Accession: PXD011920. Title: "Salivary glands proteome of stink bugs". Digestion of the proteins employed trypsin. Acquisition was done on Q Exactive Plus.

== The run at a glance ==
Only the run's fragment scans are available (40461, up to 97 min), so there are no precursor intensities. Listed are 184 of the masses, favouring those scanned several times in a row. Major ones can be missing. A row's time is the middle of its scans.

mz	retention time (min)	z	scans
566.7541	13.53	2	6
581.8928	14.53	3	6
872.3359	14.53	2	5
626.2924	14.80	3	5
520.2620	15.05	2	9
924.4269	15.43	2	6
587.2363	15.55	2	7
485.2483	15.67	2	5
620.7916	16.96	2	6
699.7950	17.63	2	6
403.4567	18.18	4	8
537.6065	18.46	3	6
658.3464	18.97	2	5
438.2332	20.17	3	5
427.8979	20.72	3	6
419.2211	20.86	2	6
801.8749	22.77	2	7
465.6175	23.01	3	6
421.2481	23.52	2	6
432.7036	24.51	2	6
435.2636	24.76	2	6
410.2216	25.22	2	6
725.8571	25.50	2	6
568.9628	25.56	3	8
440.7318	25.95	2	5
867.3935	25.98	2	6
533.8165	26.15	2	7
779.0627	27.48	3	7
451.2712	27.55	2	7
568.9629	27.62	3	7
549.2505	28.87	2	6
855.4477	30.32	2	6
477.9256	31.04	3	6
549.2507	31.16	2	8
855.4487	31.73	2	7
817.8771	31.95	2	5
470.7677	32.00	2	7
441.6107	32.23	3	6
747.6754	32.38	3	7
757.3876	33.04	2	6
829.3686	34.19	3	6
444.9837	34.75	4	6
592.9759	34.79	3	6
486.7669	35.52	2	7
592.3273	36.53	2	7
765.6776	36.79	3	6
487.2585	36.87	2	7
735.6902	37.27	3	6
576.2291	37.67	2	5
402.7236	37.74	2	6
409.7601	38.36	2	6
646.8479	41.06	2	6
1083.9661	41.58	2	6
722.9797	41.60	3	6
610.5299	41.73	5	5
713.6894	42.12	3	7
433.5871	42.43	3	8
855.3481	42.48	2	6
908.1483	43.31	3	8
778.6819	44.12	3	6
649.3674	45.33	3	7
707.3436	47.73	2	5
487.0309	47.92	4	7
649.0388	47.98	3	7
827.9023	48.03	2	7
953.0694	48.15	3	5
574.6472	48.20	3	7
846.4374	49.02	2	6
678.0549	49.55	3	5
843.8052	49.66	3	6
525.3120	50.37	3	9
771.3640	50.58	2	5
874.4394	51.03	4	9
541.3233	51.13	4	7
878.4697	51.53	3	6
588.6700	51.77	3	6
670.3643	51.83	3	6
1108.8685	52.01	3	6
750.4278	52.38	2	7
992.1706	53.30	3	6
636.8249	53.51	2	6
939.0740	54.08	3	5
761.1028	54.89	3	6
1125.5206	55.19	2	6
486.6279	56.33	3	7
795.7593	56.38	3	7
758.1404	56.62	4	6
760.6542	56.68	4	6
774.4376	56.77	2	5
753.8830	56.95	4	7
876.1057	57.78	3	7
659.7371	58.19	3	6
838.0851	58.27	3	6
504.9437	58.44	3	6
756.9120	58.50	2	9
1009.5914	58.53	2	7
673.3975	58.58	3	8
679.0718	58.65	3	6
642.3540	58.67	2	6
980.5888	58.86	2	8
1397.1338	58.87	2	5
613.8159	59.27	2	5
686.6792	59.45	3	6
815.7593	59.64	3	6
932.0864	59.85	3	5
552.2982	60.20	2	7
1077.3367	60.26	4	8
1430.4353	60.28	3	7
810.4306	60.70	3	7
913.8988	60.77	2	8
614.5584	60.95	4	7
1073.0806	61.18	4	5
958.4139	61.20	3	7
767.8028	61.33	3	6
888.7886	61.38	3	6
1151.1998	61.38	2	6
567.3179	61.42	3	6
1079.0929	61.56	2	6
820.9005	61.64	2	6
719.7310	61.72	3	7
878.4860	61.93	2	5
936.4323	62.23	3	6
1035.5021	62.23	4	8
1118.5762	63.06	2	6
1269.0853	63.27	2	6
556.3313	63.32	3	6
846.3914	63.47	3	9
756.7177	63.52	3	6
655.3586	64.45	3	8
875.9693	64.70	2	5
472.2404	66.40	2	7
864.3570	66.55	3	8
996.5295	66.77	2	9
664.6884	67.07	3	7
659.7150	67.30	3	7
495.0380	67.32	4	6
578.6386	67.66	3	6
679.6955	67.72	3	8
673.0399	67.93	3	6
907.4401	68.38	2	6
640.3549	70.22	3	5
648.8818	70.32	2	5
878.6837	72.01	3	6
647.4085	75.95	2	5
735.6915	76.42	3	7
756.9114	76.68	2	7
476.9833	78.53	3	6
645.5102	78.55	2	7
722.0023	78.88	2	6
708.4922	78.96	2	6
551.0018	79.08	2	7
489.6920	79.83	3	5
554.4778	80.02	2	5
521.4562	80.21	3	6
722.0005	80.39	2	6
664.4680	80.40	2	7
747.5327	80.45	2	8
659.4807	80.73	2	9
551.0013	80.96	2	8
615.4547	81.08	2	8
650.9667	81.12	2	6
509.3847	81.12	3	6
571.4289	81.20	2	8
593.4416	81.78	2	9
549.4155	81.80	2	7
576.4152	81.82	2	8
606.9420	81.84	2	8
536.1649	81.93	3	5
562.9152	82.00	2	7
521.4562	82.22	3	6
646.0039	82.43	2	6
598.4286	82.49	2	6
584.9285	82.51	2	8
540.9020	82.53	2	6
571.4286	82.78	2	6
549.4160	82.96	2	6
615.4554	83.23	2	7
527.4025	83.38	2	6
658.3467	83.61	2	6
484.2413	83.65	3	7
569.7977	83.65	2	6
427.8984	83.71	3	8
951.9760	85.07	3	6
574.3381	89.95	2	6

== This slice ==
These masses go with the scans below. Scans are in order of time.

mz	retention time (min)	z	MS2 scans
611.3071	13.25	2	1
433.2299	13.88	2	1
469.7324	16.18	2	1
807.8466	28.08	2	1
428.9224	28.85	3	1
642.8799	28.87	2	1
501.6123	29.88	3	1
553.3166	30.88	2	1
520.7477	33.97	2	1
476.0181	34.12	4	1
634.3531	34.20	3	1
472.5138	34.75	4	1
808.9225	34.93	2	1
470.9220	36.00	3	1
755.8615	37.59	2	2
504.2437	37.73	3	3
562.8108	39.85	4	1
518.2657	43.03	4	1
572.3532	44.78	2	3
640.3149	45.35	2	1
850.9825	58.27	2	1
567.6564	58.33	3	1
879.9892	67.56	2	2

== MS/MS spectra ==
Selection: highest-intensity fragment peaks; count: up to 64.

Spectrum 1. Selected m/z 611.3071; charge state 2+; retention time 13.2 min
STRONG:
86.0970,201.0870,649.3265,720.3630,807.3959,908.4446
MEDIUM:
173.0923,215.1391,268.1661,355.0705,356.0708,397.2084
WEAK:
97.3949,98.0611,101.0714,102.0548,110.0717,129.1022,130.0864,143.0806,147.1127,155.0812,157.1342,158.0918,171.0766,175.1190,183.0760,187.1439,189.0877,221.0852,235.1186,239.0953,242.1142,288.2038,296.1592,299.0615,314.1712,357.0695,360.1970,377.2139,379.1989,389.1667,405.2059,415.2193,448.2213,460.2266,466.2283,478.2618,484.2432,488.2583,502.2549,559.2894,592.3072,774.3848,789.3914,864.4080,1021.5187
Possible peptides:
* EAITSAGNTTTR (prob. 0.99)
Peaks accounted for: Imm-L/I 86.0970; a1 102.0548; y1-NH3 158.0918; internal-TS-H2O 171.0766; a2 173.0923; y1 175.1190; b2-H2O 183.0760; internal-IT-CO 187.1439; internal-TS 189.0877; b2 201.0870; internal-IT 215.1391; b3-H2O 296.1592; b3 314.1712; y3 377.2139; b4-H2O 397.2084; b4 415.2193; y4 478.2618; b5-H2O 484.2432; b5 502.2549; y5 592.3072; y6 649.3265; y7 720.3630; y8-H2O 789.3914; y8 807.3959; y9 908.4446; y10 1021.5187

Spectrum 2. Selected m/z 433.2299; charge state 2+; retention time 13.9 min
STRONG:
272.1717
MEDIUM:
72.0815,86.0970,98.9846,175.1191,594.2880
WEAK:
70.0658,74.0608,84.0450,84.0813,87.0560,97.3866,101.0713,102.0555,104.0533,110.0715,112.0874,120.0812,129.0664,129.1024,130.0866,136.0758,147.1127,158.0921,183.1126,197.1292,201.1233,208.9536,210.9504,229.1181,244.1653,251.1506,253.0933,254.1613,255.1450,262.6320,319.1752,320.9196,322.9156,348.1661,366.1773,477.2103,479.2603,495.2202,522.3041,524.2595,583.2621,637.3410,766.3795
Possible peptides:
* VELHDPR (prob. 0.99)
Peaks accounted for: Imm-P 70.0658; Imm-V 72.0815; Imm-E-H2O 84.0450; Imm-L/I 86.0970; Imm-E 102.0555; Imm-H 110.0715; Imm-R-NH3 112.0874; y1-NH3 158.0921; y1 175.1191; a2 201.1233; b2 229.1181; internal-LH 251.1506; internal-HD 253.0933; y2-H2O 254.1613; y2-NH3 255.1450; y4(2+) 262.6320; y2 272.1717; y5(2+) 319.1752; internal-LHD 366.1773; b4 479.2603; internal-ELHD 495.2202; y4 524.2595; b5 594.2880; y5 637.3410; y6 766.3795

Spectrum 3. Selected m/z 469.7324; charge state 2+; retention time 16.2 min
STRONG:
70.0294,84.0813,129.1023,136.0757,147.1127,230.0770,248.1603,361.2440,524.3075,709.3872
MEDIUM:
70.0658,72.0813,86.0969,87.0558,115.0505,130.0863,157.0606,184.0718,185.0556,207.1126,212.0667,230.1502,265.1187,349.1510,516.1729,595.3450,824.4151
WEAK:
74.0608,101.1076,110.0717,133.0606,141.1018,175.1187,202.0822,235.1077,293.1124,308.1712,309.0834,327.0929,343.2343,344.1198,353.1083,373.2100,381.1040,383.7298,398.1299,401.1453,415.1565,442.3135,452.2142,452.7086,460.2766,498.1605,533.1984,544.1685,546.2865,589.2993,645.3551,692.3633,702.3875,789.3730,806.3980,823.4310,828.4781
Possible peptides:
* NN(deam)NAYLTK (prob. 0.55)
* N(deam)NNAYLTK (prob. 0.45)
The doubt is over which residue is modified.
Peaks accounted for (first sequence): Imm-T 74.0608; Imm-K-NH3 84.0813; Imm-L/I 86.0969; a1 87.0558; Imm-K 101.1076; y1-H2O 129.1023; y1-NH3 130.0863; Imm-Y 136.0757; y1 147.1127; a2 202.0822; internal-AY-CO 207.1126; b2-H2O 212.0667; b2 230.0770; y2-H2O 230.1502; internal-AY 235.1077; y2 248.1603; b3-NH3 327.0929; y3-H2O 343.2343; b3 344.1198; internal-NAY 349.1510; y3 361.2440; b4-NH3 398.1299; b4 415.1565; y4 524.3075; y5 595.3450; y6-NH3 692.3633; y6 709.3872; y7-H2O 806.3980; y7 824.4151

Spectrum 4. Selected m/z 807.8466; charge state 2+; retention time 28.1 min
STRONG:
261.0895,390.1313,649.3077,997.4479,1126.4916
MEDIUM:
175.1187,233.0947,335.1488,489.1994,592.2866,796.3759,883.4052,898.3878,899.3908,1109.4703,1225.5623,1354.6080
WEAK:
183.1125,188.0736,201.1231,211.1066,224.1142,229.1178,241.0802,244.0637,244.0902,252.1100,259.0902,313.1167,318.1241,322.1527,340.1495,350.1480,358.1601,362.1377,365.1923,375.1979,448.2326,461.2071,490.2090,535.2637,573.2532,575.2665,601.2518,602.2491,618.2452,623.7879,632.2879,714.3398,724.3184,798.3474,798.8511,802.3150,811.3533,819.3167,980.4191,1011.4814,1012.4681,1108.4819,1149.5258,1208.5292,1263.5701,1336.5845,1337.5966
Possible peptides:
* MEEVENSFGGSIC(cam)R (prob. 0.99)
Peaks accounted for: y1 175.1187; internal-SI-H2O 183.1125; internal-SI 201.1231; internal-EV-H2O 211.1066; internal-EV 229.1178; a2 233.0947; internal-EE-H2O 241.0802; internal-EN 244.0902; internal-EE 259.0902; b2 261.0895; y2-NH3 318.1241; y2 335.1488; internal-EEV-H2O 340.1495; internal-EEV 358.1601; a3 362.1377; b3 390.1313; y3 448.2326; a4 461.2071; b4 489.1994; y4 535.2637; y5 592.2866; b5 618.2452; y6 649.3077; y7 796.3759; b7 819.3167; y8 883.4052; y9-NH3 980.4191; y9 997.4479; y10-H2O 1108.4819; y10-NH3 1109.4703; y10 1126.4916; y11-NH3 1208.5292; y11 1225.5623; y12-H2O 1336.5845; y12-H2O isotope 1337.5966; y12 1354.6080
Probable co-eluting peptide: WYNHISSFSDAER/2 at m/z 806.36, with b2 350.1480; y3 375.1979; b4 601.2518; y7 811.3533; y8 898.3878

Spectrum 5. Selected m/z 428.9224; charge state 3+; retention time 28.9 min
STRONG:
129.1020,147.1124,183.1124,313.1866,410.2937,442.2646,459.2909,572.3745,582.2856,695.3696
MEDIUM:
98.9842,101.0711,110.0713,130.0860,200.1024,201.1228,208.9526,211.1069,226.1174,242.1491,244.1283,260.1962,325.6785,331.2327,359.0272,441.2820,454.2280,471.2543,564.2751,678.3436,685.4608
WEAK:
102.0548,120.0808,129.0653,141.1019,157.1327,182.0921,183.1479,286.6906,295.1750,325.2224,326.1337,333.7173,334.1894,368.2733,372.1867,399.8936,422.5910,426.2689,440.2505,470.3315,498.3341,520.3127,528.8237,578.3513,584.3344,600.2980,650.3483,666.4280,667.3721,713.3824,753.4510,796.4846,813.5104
Possible peptides:
* EVDKQILQAIK (prob. 0.99)
Peaks accounted for: Imm-Q 101.0711; a1 102.0548; y1-H2O 129.1020; y1-NH3 130.0860; y1 147.1124; internal-QA 200.1024; a2 201.1228; b2-H2O 211.1069; internal-QI 242.1491; internal-DK 244.1283; y2 260.1962; y5(2+) 286.6906; internal-LQA 313.1866; b3-H2O 326.1337; y3 331.2327; internal-DKQ 372.1867; internal-ILQA 426.2689; y4-H2O 441.2820; y4-NH3 442.2646; b4-H2O 454.2280; y4 459.2909; internal-VDKQ 471.2543; y9-NH3(2+) 520.3127; y9(2+) 528.8237; y5 572.3745; y10(2+) 578.3513; b5-H2O 582.2856; b5 600.2980; y6 685.4608; b6-H2O 695.3696; b6 713.3824; y7-NH3 796.4846; y7 813.5104

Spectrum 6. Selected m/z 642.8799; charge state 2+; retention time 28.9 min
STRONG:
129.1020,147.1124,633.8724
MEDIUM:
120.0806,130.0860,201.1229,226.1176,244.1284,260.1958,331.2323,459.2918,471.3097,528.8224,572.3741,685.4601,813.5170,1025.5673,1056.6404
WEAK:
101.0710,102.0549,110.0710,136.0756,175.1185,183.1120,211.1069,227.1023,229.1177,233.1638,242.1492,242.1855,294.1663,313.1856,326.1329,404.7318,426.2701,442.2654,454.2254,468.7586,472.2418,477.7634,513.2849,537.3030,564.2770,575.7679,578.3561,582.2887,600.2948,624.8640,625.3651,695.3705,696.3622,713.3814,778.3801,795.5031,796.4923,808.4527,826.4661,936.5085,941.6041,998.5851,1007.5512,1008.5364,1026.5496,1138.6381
The same neutral mass as scan 5, in a different charge state and at about the same time. Shared peaks include that scan's y2, y3, y4, y5, y6, y7, y9(2+) and y10(2+).
Possible peptides:
* EVDKQILQAIK (prob. 0.99)
Peaks accounted for: Imm-Q 101.0710; a1 102.0549; y1-H2O 129.1020; y1-NH3 130.0860; y1 147.1124; a2 201.1229; b2-H2O 211.1069; b2 229.1177; internal-QI 242.1492; y2-H2O 242.1855; internal-DK 244.1284; y2 260.1958; internal-LQA 313.1856; b3-H2O 326.1329; y3 331.2323; b7-H2O(2+) 404.7318; internal-ILQA 426.2701; y4-NH3 442.2654; b4-H2O 454.2254; y4 459.2918; b8-H2O(2+) 468.7586; y8(2+) 471.3097; b4 472.2418; b8(2+) 477.7634; b9(2+) 513.2849; y9(2+) 528.8224; y5 572.3741; y10(2+) 578.3561; b5-H2O 582.2887; b5 600.2948; precursor-H2O(2+) 633.8724; y6 685.4601; b6-H2O 695.3705; b6-NH3 696.3622; b6 713.3814; y7-NH3 796.4923; b7-H2O 808.4527; y7 813.5170; b7 826.4661; b8-H2O 936.5085; y8 941.6041; b9-H2O 1007.5512; b9-NH3 1008.5364; b9 1025.5673; y9 1056.6404; b10 1138.6381

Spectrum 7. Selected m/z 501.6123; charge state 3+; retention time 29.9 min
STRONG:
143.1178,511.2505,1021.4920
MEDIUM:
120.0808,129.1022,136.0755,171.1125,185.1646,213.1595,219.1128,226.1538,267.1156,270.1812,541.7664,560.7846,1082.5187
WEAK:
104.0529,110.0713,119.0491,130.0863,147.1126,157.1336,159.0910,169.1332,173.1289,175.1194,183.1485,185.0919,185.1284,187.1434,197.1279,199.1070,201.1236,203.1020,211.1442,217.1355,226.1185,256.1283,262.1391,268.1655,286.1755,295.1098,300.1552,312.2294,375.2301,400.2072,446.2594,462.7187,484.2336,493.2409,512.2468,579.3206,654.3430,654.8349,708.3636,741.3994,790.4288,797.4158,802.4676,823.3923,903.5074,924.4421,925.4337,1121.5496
Possible peptides:
* AVVIVPTDEEFKR (prob. 0.99)
Peaks accounted for: Imm-F 120.0808; a2 143.1178; internal-VP-CO 169.1332; b2 171.1125; y1 175.1194; internal-VI-CO 185.1646; internal-VP 197.1279; internal-PT 199.1070; internal-VI 213.1595; b3 270.1812; internal-VVI 312.2294; y7(2+) 462.7187; y8(2+) 511.2505; y9(2+) 560.7846; y4 579.3206; y5 708.3636; y6 823.3923; y7 924.4421; y8 1021.4920

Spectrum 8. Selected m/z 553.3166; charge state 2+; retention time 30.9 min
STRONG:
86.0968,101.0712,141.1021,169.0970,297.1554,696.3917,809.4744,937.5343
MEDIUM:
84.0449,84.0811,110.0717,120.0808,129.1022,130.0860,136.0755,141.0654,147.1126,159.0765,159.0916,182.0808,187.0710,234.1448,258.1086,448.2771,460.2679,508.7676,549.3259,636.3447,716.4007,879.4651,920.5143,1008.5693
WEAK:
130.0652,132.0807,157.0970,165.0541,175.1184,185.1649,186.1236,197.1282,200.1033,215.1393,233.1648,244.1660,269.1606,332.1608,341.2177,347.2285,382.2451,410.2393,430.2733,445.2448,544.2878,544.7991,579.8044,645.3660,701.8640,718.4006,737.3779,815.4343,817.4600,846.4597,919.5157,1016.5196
Possible peptides:
* PAQIFTTLSK (prob. 0.99)
Peaks accounted for: Imm-Q-NH3 84.0449; Imm-K-NH3 84.0811; Imm-L/I 86.0968; Imm-Q 101.0712; Imm-F 120.0808; y1-H2O 129.1022; y1-NH3 130.0860; a2 141.1021; y1 147.1126; b2 169.0970; internal-TL-H2O 197.1282; internal-AQ 200.1033; internal-TL 215.1393; y2 234.1448; a3 269.1606; b3 297.1554; y3 347.2285; a4 382.2451; b4 410.2393; y4 448.2771; y8-H2O(2+) 460.2679; precursor-NH3(2+) 544.7991; y5 549.3259; y6 696.3917; y7 809.4744; y8-H2O 919.5157; y8-NH3 920.5143; y8 937.5343; y9 1008.5693

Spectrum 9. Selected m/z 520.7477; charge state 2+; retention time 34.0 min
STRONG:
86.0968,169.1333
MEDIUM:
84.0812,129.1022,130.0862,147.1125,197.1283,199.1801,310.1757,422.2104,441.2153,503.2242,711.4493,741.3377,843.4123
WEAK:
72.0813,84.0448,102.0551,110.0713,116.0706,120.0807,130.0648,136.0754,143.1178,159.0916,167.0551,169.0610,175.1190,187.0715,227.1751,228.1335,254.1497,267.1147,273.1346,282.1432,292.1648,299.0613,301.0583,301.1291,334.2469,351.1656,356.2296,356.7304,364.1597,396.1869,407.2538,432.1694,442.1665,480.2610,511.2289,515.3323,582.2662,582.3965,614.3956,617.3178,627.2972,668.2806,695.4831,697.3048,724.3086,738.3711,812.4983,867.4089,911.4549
Possible peptides:
* EGINWMYK (prob. 0.99)
Peaks accounted for: Imm-E-H2O 84.0448; Imm-K-NH3 84.0812; Imm-L/I 86.0968; a1 102.0551; y1-H2O 129.1022; y1-NH3 130.0862; Imm-Y 136.0754; y1 147.1125; Imm-W 159.0916; b2-H2O 169.0610; b2 187.0715; b3-H2O 282.1432; y2-H2O 292.1648; y2 310.1757; b4-H2O 396.1869; internal-NWM 432.1694; y3 441.2153; b5-H2O 582.2662; y4 627.2972; y5-NH3 724.3086; y5 741.3377
Probable co-eluting peptide: LITPVVLQR/2 at m/z 519.84, with y1 175.1190; b2 227.1751; y4 515.3323; y5 614.3956; y6 711.4493; y7 812.4983

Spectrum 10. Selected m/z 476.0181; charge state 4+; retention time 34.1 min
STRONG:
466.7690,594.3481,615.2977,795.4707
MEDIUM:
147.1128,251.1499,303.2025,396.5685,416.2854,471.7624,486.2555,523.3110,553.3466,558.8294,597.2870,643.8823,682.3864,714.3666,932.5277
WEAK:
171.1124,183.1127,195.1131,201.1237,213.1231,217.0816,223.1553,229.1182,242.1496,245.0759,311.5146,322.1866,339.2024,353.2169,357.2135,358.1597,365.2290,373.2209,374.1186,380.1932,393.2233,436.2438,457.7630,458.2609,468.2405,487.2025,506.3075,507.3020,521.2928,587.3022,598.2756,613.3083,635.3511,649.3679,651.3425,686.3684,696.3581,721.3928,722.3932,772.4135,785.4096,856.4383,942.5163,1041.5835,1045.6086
Possible peptides: no peptide assigned

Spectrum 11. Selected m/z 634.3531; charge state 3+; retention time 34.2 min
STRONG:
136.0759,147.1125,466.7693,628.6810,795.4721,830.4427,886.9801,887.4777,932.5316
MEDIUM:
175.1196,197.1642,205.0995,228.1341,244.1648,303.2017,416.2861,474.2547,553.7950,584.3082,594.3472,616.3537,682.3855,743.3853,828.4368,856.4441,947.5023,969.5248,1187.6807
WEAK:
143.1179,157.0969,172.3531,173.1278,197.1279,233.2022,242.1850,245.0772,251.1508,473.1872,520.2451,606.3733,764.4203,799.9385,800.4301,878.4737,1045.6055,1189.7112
Possible peptides: no confident match

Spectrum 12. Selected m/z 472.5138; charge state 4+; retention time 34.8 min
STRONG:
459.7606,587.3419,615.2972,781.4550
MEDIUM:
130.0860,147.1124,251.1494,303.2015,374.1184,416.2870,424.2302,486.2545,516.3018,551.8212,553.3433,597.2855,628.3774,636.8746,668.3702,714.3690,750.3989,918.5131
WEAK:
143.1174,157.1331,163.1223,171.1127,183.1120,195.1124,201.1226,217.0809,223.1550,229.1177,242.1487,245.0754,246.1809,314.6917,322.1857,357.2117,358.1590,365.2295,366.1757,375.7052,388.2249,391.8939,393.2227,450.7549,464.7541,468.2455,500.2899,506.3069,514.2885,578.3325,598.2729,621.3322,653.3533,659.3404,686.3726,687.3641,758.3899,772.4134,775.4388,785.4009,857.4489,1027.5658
Possible peptides:
* KLDEEVAALHLDHLGVK (prob. 0.99)
Peaks accounted for: y1-NH3 130.0860; internal-VA-CO 143.1174; y1 147.1124; internal-VA 171.1127; internal-LD-CO 201.1226; internal-DE-CO 217.0809; internal-LH-CO 223.1550; internal-LD 229.1177; internal-VAA 242.1487; internal-DE 245.0754; y2 246.1809; internal-LH 251.1494; y3 303.2015; internal-ALH 322.1857; b3 357.2117; internal-LDE 358.1590; internal-HLD 366.1757; internal-DEE 374.1184; y11(3+) 391.8939; internal-AALH 393.2227; y4 416.2870; y8-H2O(2+) 450.7549; y8(2+) 459.7606; b4-H2O 468.2455; b4 486.2545; y9(2+) 516.3018; y10(2+) 551.8212; y5 553.3433; y11-H2O(2+) 578.3325; y11(2+) 587.3419; b5-H2O 597.2855; b5-NH3 598.2729; b5 615.2972; y12(2+) 636.8746; b12-NH3(2+) 659.3404; y6 668.3702; a6 686.3726; b6 714.3690; y7 781.4550; b7 785.4009; y8 918.5131

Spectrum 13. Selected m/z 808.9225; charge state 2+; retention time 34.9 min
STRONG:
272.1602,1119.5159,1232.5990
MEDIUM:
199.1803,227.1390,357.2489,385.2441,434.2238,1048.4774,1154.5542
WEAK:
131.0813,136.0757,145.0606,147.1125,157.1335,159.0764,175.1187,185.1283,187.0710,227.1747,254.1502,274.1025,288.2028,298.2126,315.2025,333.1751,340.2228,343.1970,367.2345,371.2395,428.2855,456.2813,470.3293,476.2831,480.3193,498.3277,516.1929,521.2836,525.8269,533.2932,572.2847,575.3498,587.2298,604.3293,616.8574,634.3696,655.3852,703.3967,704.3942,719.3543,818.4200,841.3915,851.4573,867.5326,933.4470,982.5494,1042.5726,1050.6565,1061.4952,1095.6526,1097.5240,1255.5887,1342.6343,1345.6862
Possible peptides:
* SALILADDDVAVTGEK (prob. 0.99)
Peaks accounted for: a2 131.0813; y1 147.1125; internal-AL-CO 157.1335; b2 159.0764; internal-AL 185.1283; internal-AD 187.0710; internal-LI-CO 199.1803; internal-LI 227.1747; b3-H2O 254.1502; b3 272.1602; internal-ALI 298.2126; y3 333.1751; a4 357.2489; b4-H2O 367.2345; b4 385.2441; y4 434.2238; a5 470.3293; b5-H2O 480.3193; b5 498.3277; y5 533.2932; y6 604.3293; y7 703.3967; y8 818.4200; y9 933.4470; y10 1048.4774; y11 1119.5159; y12 1232.5990; y13 1345.6862

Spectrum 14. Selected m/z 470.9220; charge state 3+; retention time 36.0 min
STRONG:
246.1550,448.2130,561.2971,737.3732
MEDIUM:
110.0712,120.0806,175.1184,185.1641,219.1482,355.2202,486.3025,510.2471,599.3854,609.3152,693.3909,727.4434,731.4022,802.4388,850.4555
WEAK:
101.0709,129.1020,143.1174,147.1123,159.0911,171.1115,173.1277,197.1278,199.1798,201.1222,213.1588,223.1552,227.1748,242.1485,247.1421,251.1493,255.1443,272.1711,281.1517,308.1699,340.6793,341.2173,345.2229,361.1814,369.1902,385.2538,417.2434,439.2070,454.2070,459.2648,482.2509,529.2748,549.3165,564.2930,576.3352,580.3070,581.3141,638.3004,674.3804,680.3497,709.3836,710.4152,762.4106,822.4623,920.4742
Possible peptides:
* HIGMAVAGLISDAR (prob. 0.99)
Peaks accounted for: Imm-H 110.0712; internal-IG-CO 143.1174; internal-IG 171.1115; internal-IS-CO 173.1277; y1 175.1184; internal-LI-CO 199.1798; internal-IS 201.1222; a2 223.1552; internal-LI 227.1748; internal-AVA 242.1485; y2 246.1550; b2 251.1493; y5(2+) 281.1517; b3 308.1699; b7(2+) 340.6793; internal-VAGL 341.2173; y3 361.1814; b8(2+) 369.1902; b4 439.2070; y4 448.2130; a5 482.2509; b5 510.2471; y5 561.2971; b6 609.3152; y6 674.3804; b7 680.3497; a8 709.3836; y7 731.4022; b8 737.3732; y8 802.4388; a9 822.4623; b9 850.4555

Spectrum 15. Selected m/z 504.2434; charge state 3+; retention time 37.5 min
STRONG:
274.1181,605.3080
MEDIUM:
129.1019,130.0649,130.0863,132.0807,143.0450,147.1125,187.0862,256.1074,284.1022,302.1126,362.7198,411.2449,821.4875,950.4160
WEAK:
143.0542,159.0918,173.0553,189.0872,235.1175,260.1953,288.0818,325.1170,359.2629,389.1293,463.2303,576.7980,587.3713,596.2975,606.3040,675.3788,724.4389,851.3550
Possible peptides:
* DWGDDTPHLDVLK (prob. 0.99)
Peaks accounted for: y1-H2O 129.1019; y1-NH3 130.0863; y1 147.1125; Imm-W 159.0918; internal-GD 173.0553; internal-PH 235.1175; y2 260.1953; a2 274.1181; b2-H2O 284.1022; internal-GDD 288.0818; b2 302.1126; y3 359.2629; y6(2+) 362.7198; internal-GDDT 389.1293; y7(2+) 411.2449; internal-PHLD 463.2303; y10(2+) 576.7980; y5 587.3713; y11-H2O(2+) 596.2975; y11(2+) 605.3080; internal-PHLDVL 675.3788; y6 724.4389; y7 821.4875

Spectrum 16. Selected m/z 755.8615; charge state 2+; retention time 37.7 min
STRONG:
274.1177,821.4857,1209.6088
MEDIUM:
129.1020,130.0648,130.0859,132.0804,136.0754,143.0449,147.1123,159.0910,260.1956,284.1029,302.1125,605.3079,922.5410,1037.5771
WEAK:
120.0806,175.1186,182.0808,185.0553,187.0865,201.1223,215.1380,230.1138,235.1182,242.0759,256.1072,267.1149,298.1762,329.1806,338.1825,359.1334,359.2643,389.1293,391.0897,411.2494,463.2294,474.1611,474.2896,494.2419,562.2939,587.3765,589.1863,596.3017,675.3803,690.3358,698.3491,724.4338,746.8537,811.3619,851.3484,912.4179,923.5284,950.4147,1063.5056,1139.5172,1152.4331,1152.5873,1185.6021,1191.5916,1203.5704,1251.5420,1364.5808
Same neutral mass as scan 15, in a different charge state and at about the same time. Shared peaks include that scan's y1, y2, y3, y5, y6, y7, y7(2+) and y11(2+).
Possible peptides:
* DWGDDTPHLDVLK (prob. 0.99)
Peaks accounted for: y1-H2O 129.1020; y1-NH3 130.0859; y1 147.1123; Imm-W 159.0910; internal-PH 235.1182; y2 260.1956; a2 274.1177; b2-H2O 284.1029; b2 302.1125; b3 359.1334; y3 359.2643; internal-GDDT 389.1293; y7(2+) 411.2494; internal-PHLD 463.2294; b4 474.1611; y4 474.2896; internal-PHLDV 562.2939; y5 587.3765; b5 589.1863; y11-H2O(2+) 596.3017; y11(2+) 605.3079; internal-PHLDVL 675.3803; y12(2+) 698.3491; y6 724.4338; precursor-H2O(2+) 746.8537; y7 821.4857; y8 922.5410; y10 1152.5873; y11-H2O 1191.5916; y11 1209.6088; b11 1251.5420

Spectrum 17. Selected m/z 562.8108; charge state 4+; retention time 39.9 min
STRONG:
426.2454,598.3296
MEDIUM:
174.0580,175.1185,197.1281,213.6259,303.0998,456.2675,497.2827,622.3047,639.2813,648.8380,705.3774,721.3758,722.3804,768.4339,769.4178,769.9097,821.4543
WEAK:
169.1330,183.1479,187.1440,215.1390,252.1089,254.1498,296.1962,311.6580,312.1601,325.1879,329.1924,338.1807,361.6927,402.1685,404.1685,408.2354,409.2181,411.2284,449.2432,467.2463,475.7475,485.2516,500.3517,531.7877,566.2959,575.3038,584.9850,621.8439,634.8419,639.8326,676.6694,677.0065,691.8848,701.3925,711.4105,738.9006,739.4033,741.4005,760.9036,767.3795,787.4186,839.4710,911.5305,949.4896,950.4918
Possible peptides:
* HNTGTGAKPVVSFIAGITAPPGR (prob. 0.99)
Peaks accounted for: internal-PV-CO 169.1330; y1 175.1185; internal-IT-CO 187.1440; internal-PV 197.1281; y4(2+) 213.6259; internal-IT 215.1390; b2 252.1089; internal-PVV 296.1962; y3 329.1924; y4-H2O 408.2354; y4-NH3 409.2181; y4 426.2454; y5 497.2827; b11(2+) 531.7877; b12-H2O(2+) 566.2959; b12(2+) 575.3038; y6 598.3296; b7 639.2813; b13-H2O(2+) 639.8326; b13(2+) 648.8380; b14(2+) 705.3774; y7 711.4105; b8 767.3795; y8 768.4339; y9-H2O 821.4543; y9 839.4710

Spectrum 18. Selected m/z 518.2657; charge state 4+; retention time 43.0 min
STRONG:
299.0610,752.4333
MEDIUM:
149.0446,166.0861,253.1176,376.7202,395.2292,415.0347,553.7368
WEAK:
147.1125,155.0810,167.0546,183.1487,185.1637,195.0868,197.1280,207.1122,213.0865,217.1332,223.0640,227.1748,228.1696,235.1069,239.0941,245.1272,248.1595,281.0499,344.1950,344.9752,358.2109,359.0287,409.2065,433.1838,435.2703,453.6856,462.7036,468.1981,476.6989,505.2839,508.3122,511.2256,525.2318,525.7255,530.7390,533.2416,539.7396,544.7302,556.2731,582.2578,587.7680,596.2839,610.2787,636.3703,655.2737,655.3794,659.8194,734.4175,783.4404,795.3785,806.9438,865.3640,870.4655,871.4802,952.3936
Possible peptides: no peptide assigned

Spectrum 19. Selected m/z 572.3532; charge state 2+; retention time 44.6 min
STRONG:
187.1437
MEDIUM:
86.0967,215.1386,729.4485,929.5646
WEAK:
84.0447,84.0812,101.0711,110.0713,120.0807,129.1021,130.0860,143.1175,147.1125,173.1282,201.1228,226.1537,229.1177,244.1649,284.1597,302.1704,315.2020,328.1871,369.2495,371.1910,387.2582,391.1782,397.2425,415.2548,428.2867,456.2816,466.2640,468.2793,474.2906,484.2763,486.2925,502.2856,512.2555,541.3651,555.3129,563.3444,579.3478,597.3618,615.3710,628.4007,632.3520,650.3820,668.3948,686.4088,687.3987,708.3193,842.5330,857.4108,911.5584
Possible peptides:
* TLSLTSLIAPK (prob. 0.99)
Peaks accounted for: Imm-K-NH3 84.0812; Imm-L/I 86.0967; y1-H2O 129.1021; y1-NH3 130.0860; y1 147.1125; internal-LS-CO 173.1282; a2 187.1437; internal-LS 201.1228; b2 215.1386; y2-H2O 226.1537; y2 244.1649; b3-H2O 284.1597; b3 302.1704; y3 315.2020; a4 387.2582; b4-H2O 397.2425; b4 415.2548; y4 428.2867; y9-H2O(2+) 456.2816; y5 541.3651; precursor-H2O(2+) 563.3444; y6 628.4007; y7 729.4485; y8 842.5330; y9-H2O 911.5584; y9 929.5646

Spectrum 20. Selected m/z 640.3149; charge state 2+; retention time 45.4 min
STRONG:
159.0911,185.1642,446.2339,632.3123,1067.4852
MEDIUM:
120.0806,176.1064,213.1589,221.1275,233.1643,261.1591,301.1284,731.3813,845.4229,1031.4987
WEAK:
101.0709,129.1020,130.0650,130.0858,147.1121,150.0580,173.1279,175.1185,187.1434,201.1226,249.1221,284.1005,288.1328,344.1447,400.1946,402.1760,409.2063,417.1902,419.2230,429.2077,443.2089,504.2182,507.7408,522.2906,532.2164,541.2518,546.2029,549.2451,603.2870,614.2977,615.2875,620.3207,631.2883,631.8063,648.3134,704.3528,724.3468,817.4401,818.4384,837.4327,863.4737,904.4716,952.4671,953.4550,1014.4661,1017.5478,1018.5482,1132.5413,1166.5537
Possible peptides:
* FTWNVWPSSR (prob. 0.99)
Peaks accounted for: Imm-F 120.0806; Imm-W 159.0911; y1 175.1185; a2 221.1275; b2 249.1221; internal-TW 288.1328; internal-WN 301.1284; internal-WNV 400.1946; internal-TWN 402.1760; b3-H2O 417.1902; y4-NH3 429.2077; y4 446.2339; y8-NH3(2+) 507.7408; b4-NH3 532.2164; b4 549.2451; y5-H2O 614.2977; y5-NH3 615.2875; a5 620.3207; b5-NH3 631.2883; y5 632.3123; b5 648.3134; y6 731.3813; y7 845.4229; y8-NH3 1014.4661; y8 1031.4987; y9 1132.5413

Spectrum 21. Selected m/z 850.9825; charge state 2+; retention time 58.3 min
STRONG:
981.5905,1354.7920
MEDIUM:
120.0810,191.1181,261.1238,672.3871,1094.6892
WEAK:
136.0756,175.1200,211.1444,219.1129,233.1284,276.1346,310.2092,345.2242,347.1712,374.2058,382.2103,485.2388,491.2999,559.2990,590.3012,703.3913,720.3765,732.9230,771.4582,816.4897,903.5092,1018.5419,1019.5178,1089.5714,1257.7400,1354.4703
Possible peptides:
* AFQPYLPLVIGPVMR (prob. 0.99)
Peaks accounted for: Imm-F 120.0810; Imm-Y 136.0756; y1 175.1200; a2 191.1181; internal-LP 211.1444; b2 219.1129; internal-PY-CO 233.1284; internal-PY 261.1238; internal-FQ 276.1346; b3 347.1712; internal-PYL 374.2058; y9(2+) 491.2999; y5 559.2990; y6 672.3871; b6 720.3765; y7 771.4582; y9 981.5905; y10 1094.6892; y11 1257.7400; y12 1354.7920

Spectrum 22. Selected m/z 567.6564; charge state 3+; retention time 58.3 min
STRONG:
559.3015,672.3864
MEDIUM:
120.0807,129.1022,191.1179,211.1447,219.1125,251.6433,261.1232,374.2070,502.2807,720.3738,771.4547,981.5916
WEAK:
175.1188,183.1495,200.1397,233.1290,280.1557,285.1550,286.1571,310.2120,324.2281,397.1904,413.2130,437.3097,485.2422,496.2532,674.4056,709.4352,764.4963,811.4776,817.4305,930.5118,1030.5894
Same neutral mass as scan 21, in a different charge state and at about the same time. Shared peaks include that scan's b2, b6, y1, y5, y6, y7 and y9.
Possible peptides:
* AFQPYLPLVIGPVMR (prob. 0.99)
Peaks accounted for: Imm-F 120.0807; y1 175.1188; internal-LP-CO 183.1495; a2 191.1179; internal-LP 211.1447; b2 219.1125; internal-PY-CO 233.1290; y4(2+) 251.6433; internal-PY 261.1232; y5(2+) 280.1557; internal-PLV 310.2120; internal-LPL 324.2281; internal-PYL 374.2070; y4 502.2807; y5 559.3015; y6 672.3864; b6 720.3738; y7 771.4547; b7 817.4305; b8 930.5118; y9 981.5916

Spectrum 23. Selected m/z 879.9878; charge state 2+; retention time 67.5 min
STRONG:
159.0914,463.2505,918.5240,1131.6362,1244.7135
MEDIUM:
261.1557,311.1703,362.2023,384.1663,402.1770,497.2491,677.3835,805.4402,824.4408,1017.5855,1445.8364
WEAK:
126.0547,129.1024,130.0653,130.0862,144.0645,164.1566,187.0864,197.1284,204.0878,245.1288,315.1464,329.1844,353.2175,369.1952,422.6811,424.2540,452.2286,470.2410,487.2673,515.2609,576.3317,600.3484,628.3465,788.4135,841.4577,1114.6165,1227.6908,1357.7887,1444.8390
Possible peptides:
* GAWSLLNVLQTLTTNK (prob. 0.99)
Peaks accounted for: y1-H2O 129.1024; y1-NH3 130.0862; Imm-W 159.0914; y2 261.1557; b3 315.1464; y3 362.2023; b4-H2O 384.1663; b4 402.1770; y4 463.2505; a5 487.2673; b5-H2O 497.2491; b5 515.2609; y5 576.3317; a6 600.3484; b6 628.3465; y6 677.3835; y7-NH3 788.4135; y7 805.4402; b8-NH3 824.4408; b8 841.4577; y8 918.5240; y9 1017.5855; y10-NH3 1114.6165; y10 1131.6362; y11-NH3 1227.6908; y11 1244.7135; y12 1357.7887; y13 1444.8390

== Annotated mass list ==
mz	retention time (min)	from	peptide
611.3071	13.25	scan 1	EAITSAGNTTTR
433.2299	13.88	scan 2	VELHDPR
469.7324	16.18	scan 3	NN(deam)NAYLTK (site uncertain)
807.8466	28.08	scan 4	MEEVENSFGGSIC(cam)R
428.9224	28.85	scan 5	EVDKQILQAIK
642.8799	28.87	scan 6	EVDKQILQAIK
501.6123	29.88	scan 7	AVVIVPTDEEFKR
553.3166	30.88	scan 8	PAQIFTTLSK
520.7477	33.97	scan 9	EGINWMYK
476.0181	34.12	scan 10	unassigned
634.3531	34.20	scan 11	unassigned
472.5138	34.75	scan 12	KLDEEVAALHLDHLGVK
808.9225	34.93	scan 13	SALILADDDVAVTGEK
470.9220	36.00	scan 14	HIGMAVAGLISDAR
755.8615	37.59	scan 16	DWGDDTPHLDVLK
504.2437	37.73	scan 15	DWGDDTPHLDVLK
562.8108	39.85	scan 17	HNTGTGAKPVVSFIAGITAPPGR
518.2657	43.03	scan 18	unassigned
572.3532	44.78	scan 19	TLSLTSLIAPK
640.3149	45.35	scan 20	FTWNVWPSSR
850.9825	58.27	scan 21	AFQPYLPLVIGPVMR
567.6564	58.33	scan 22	AFQPYLPLVIGPVMR
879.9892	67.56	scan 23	GAWSLLNVLQTLTTNK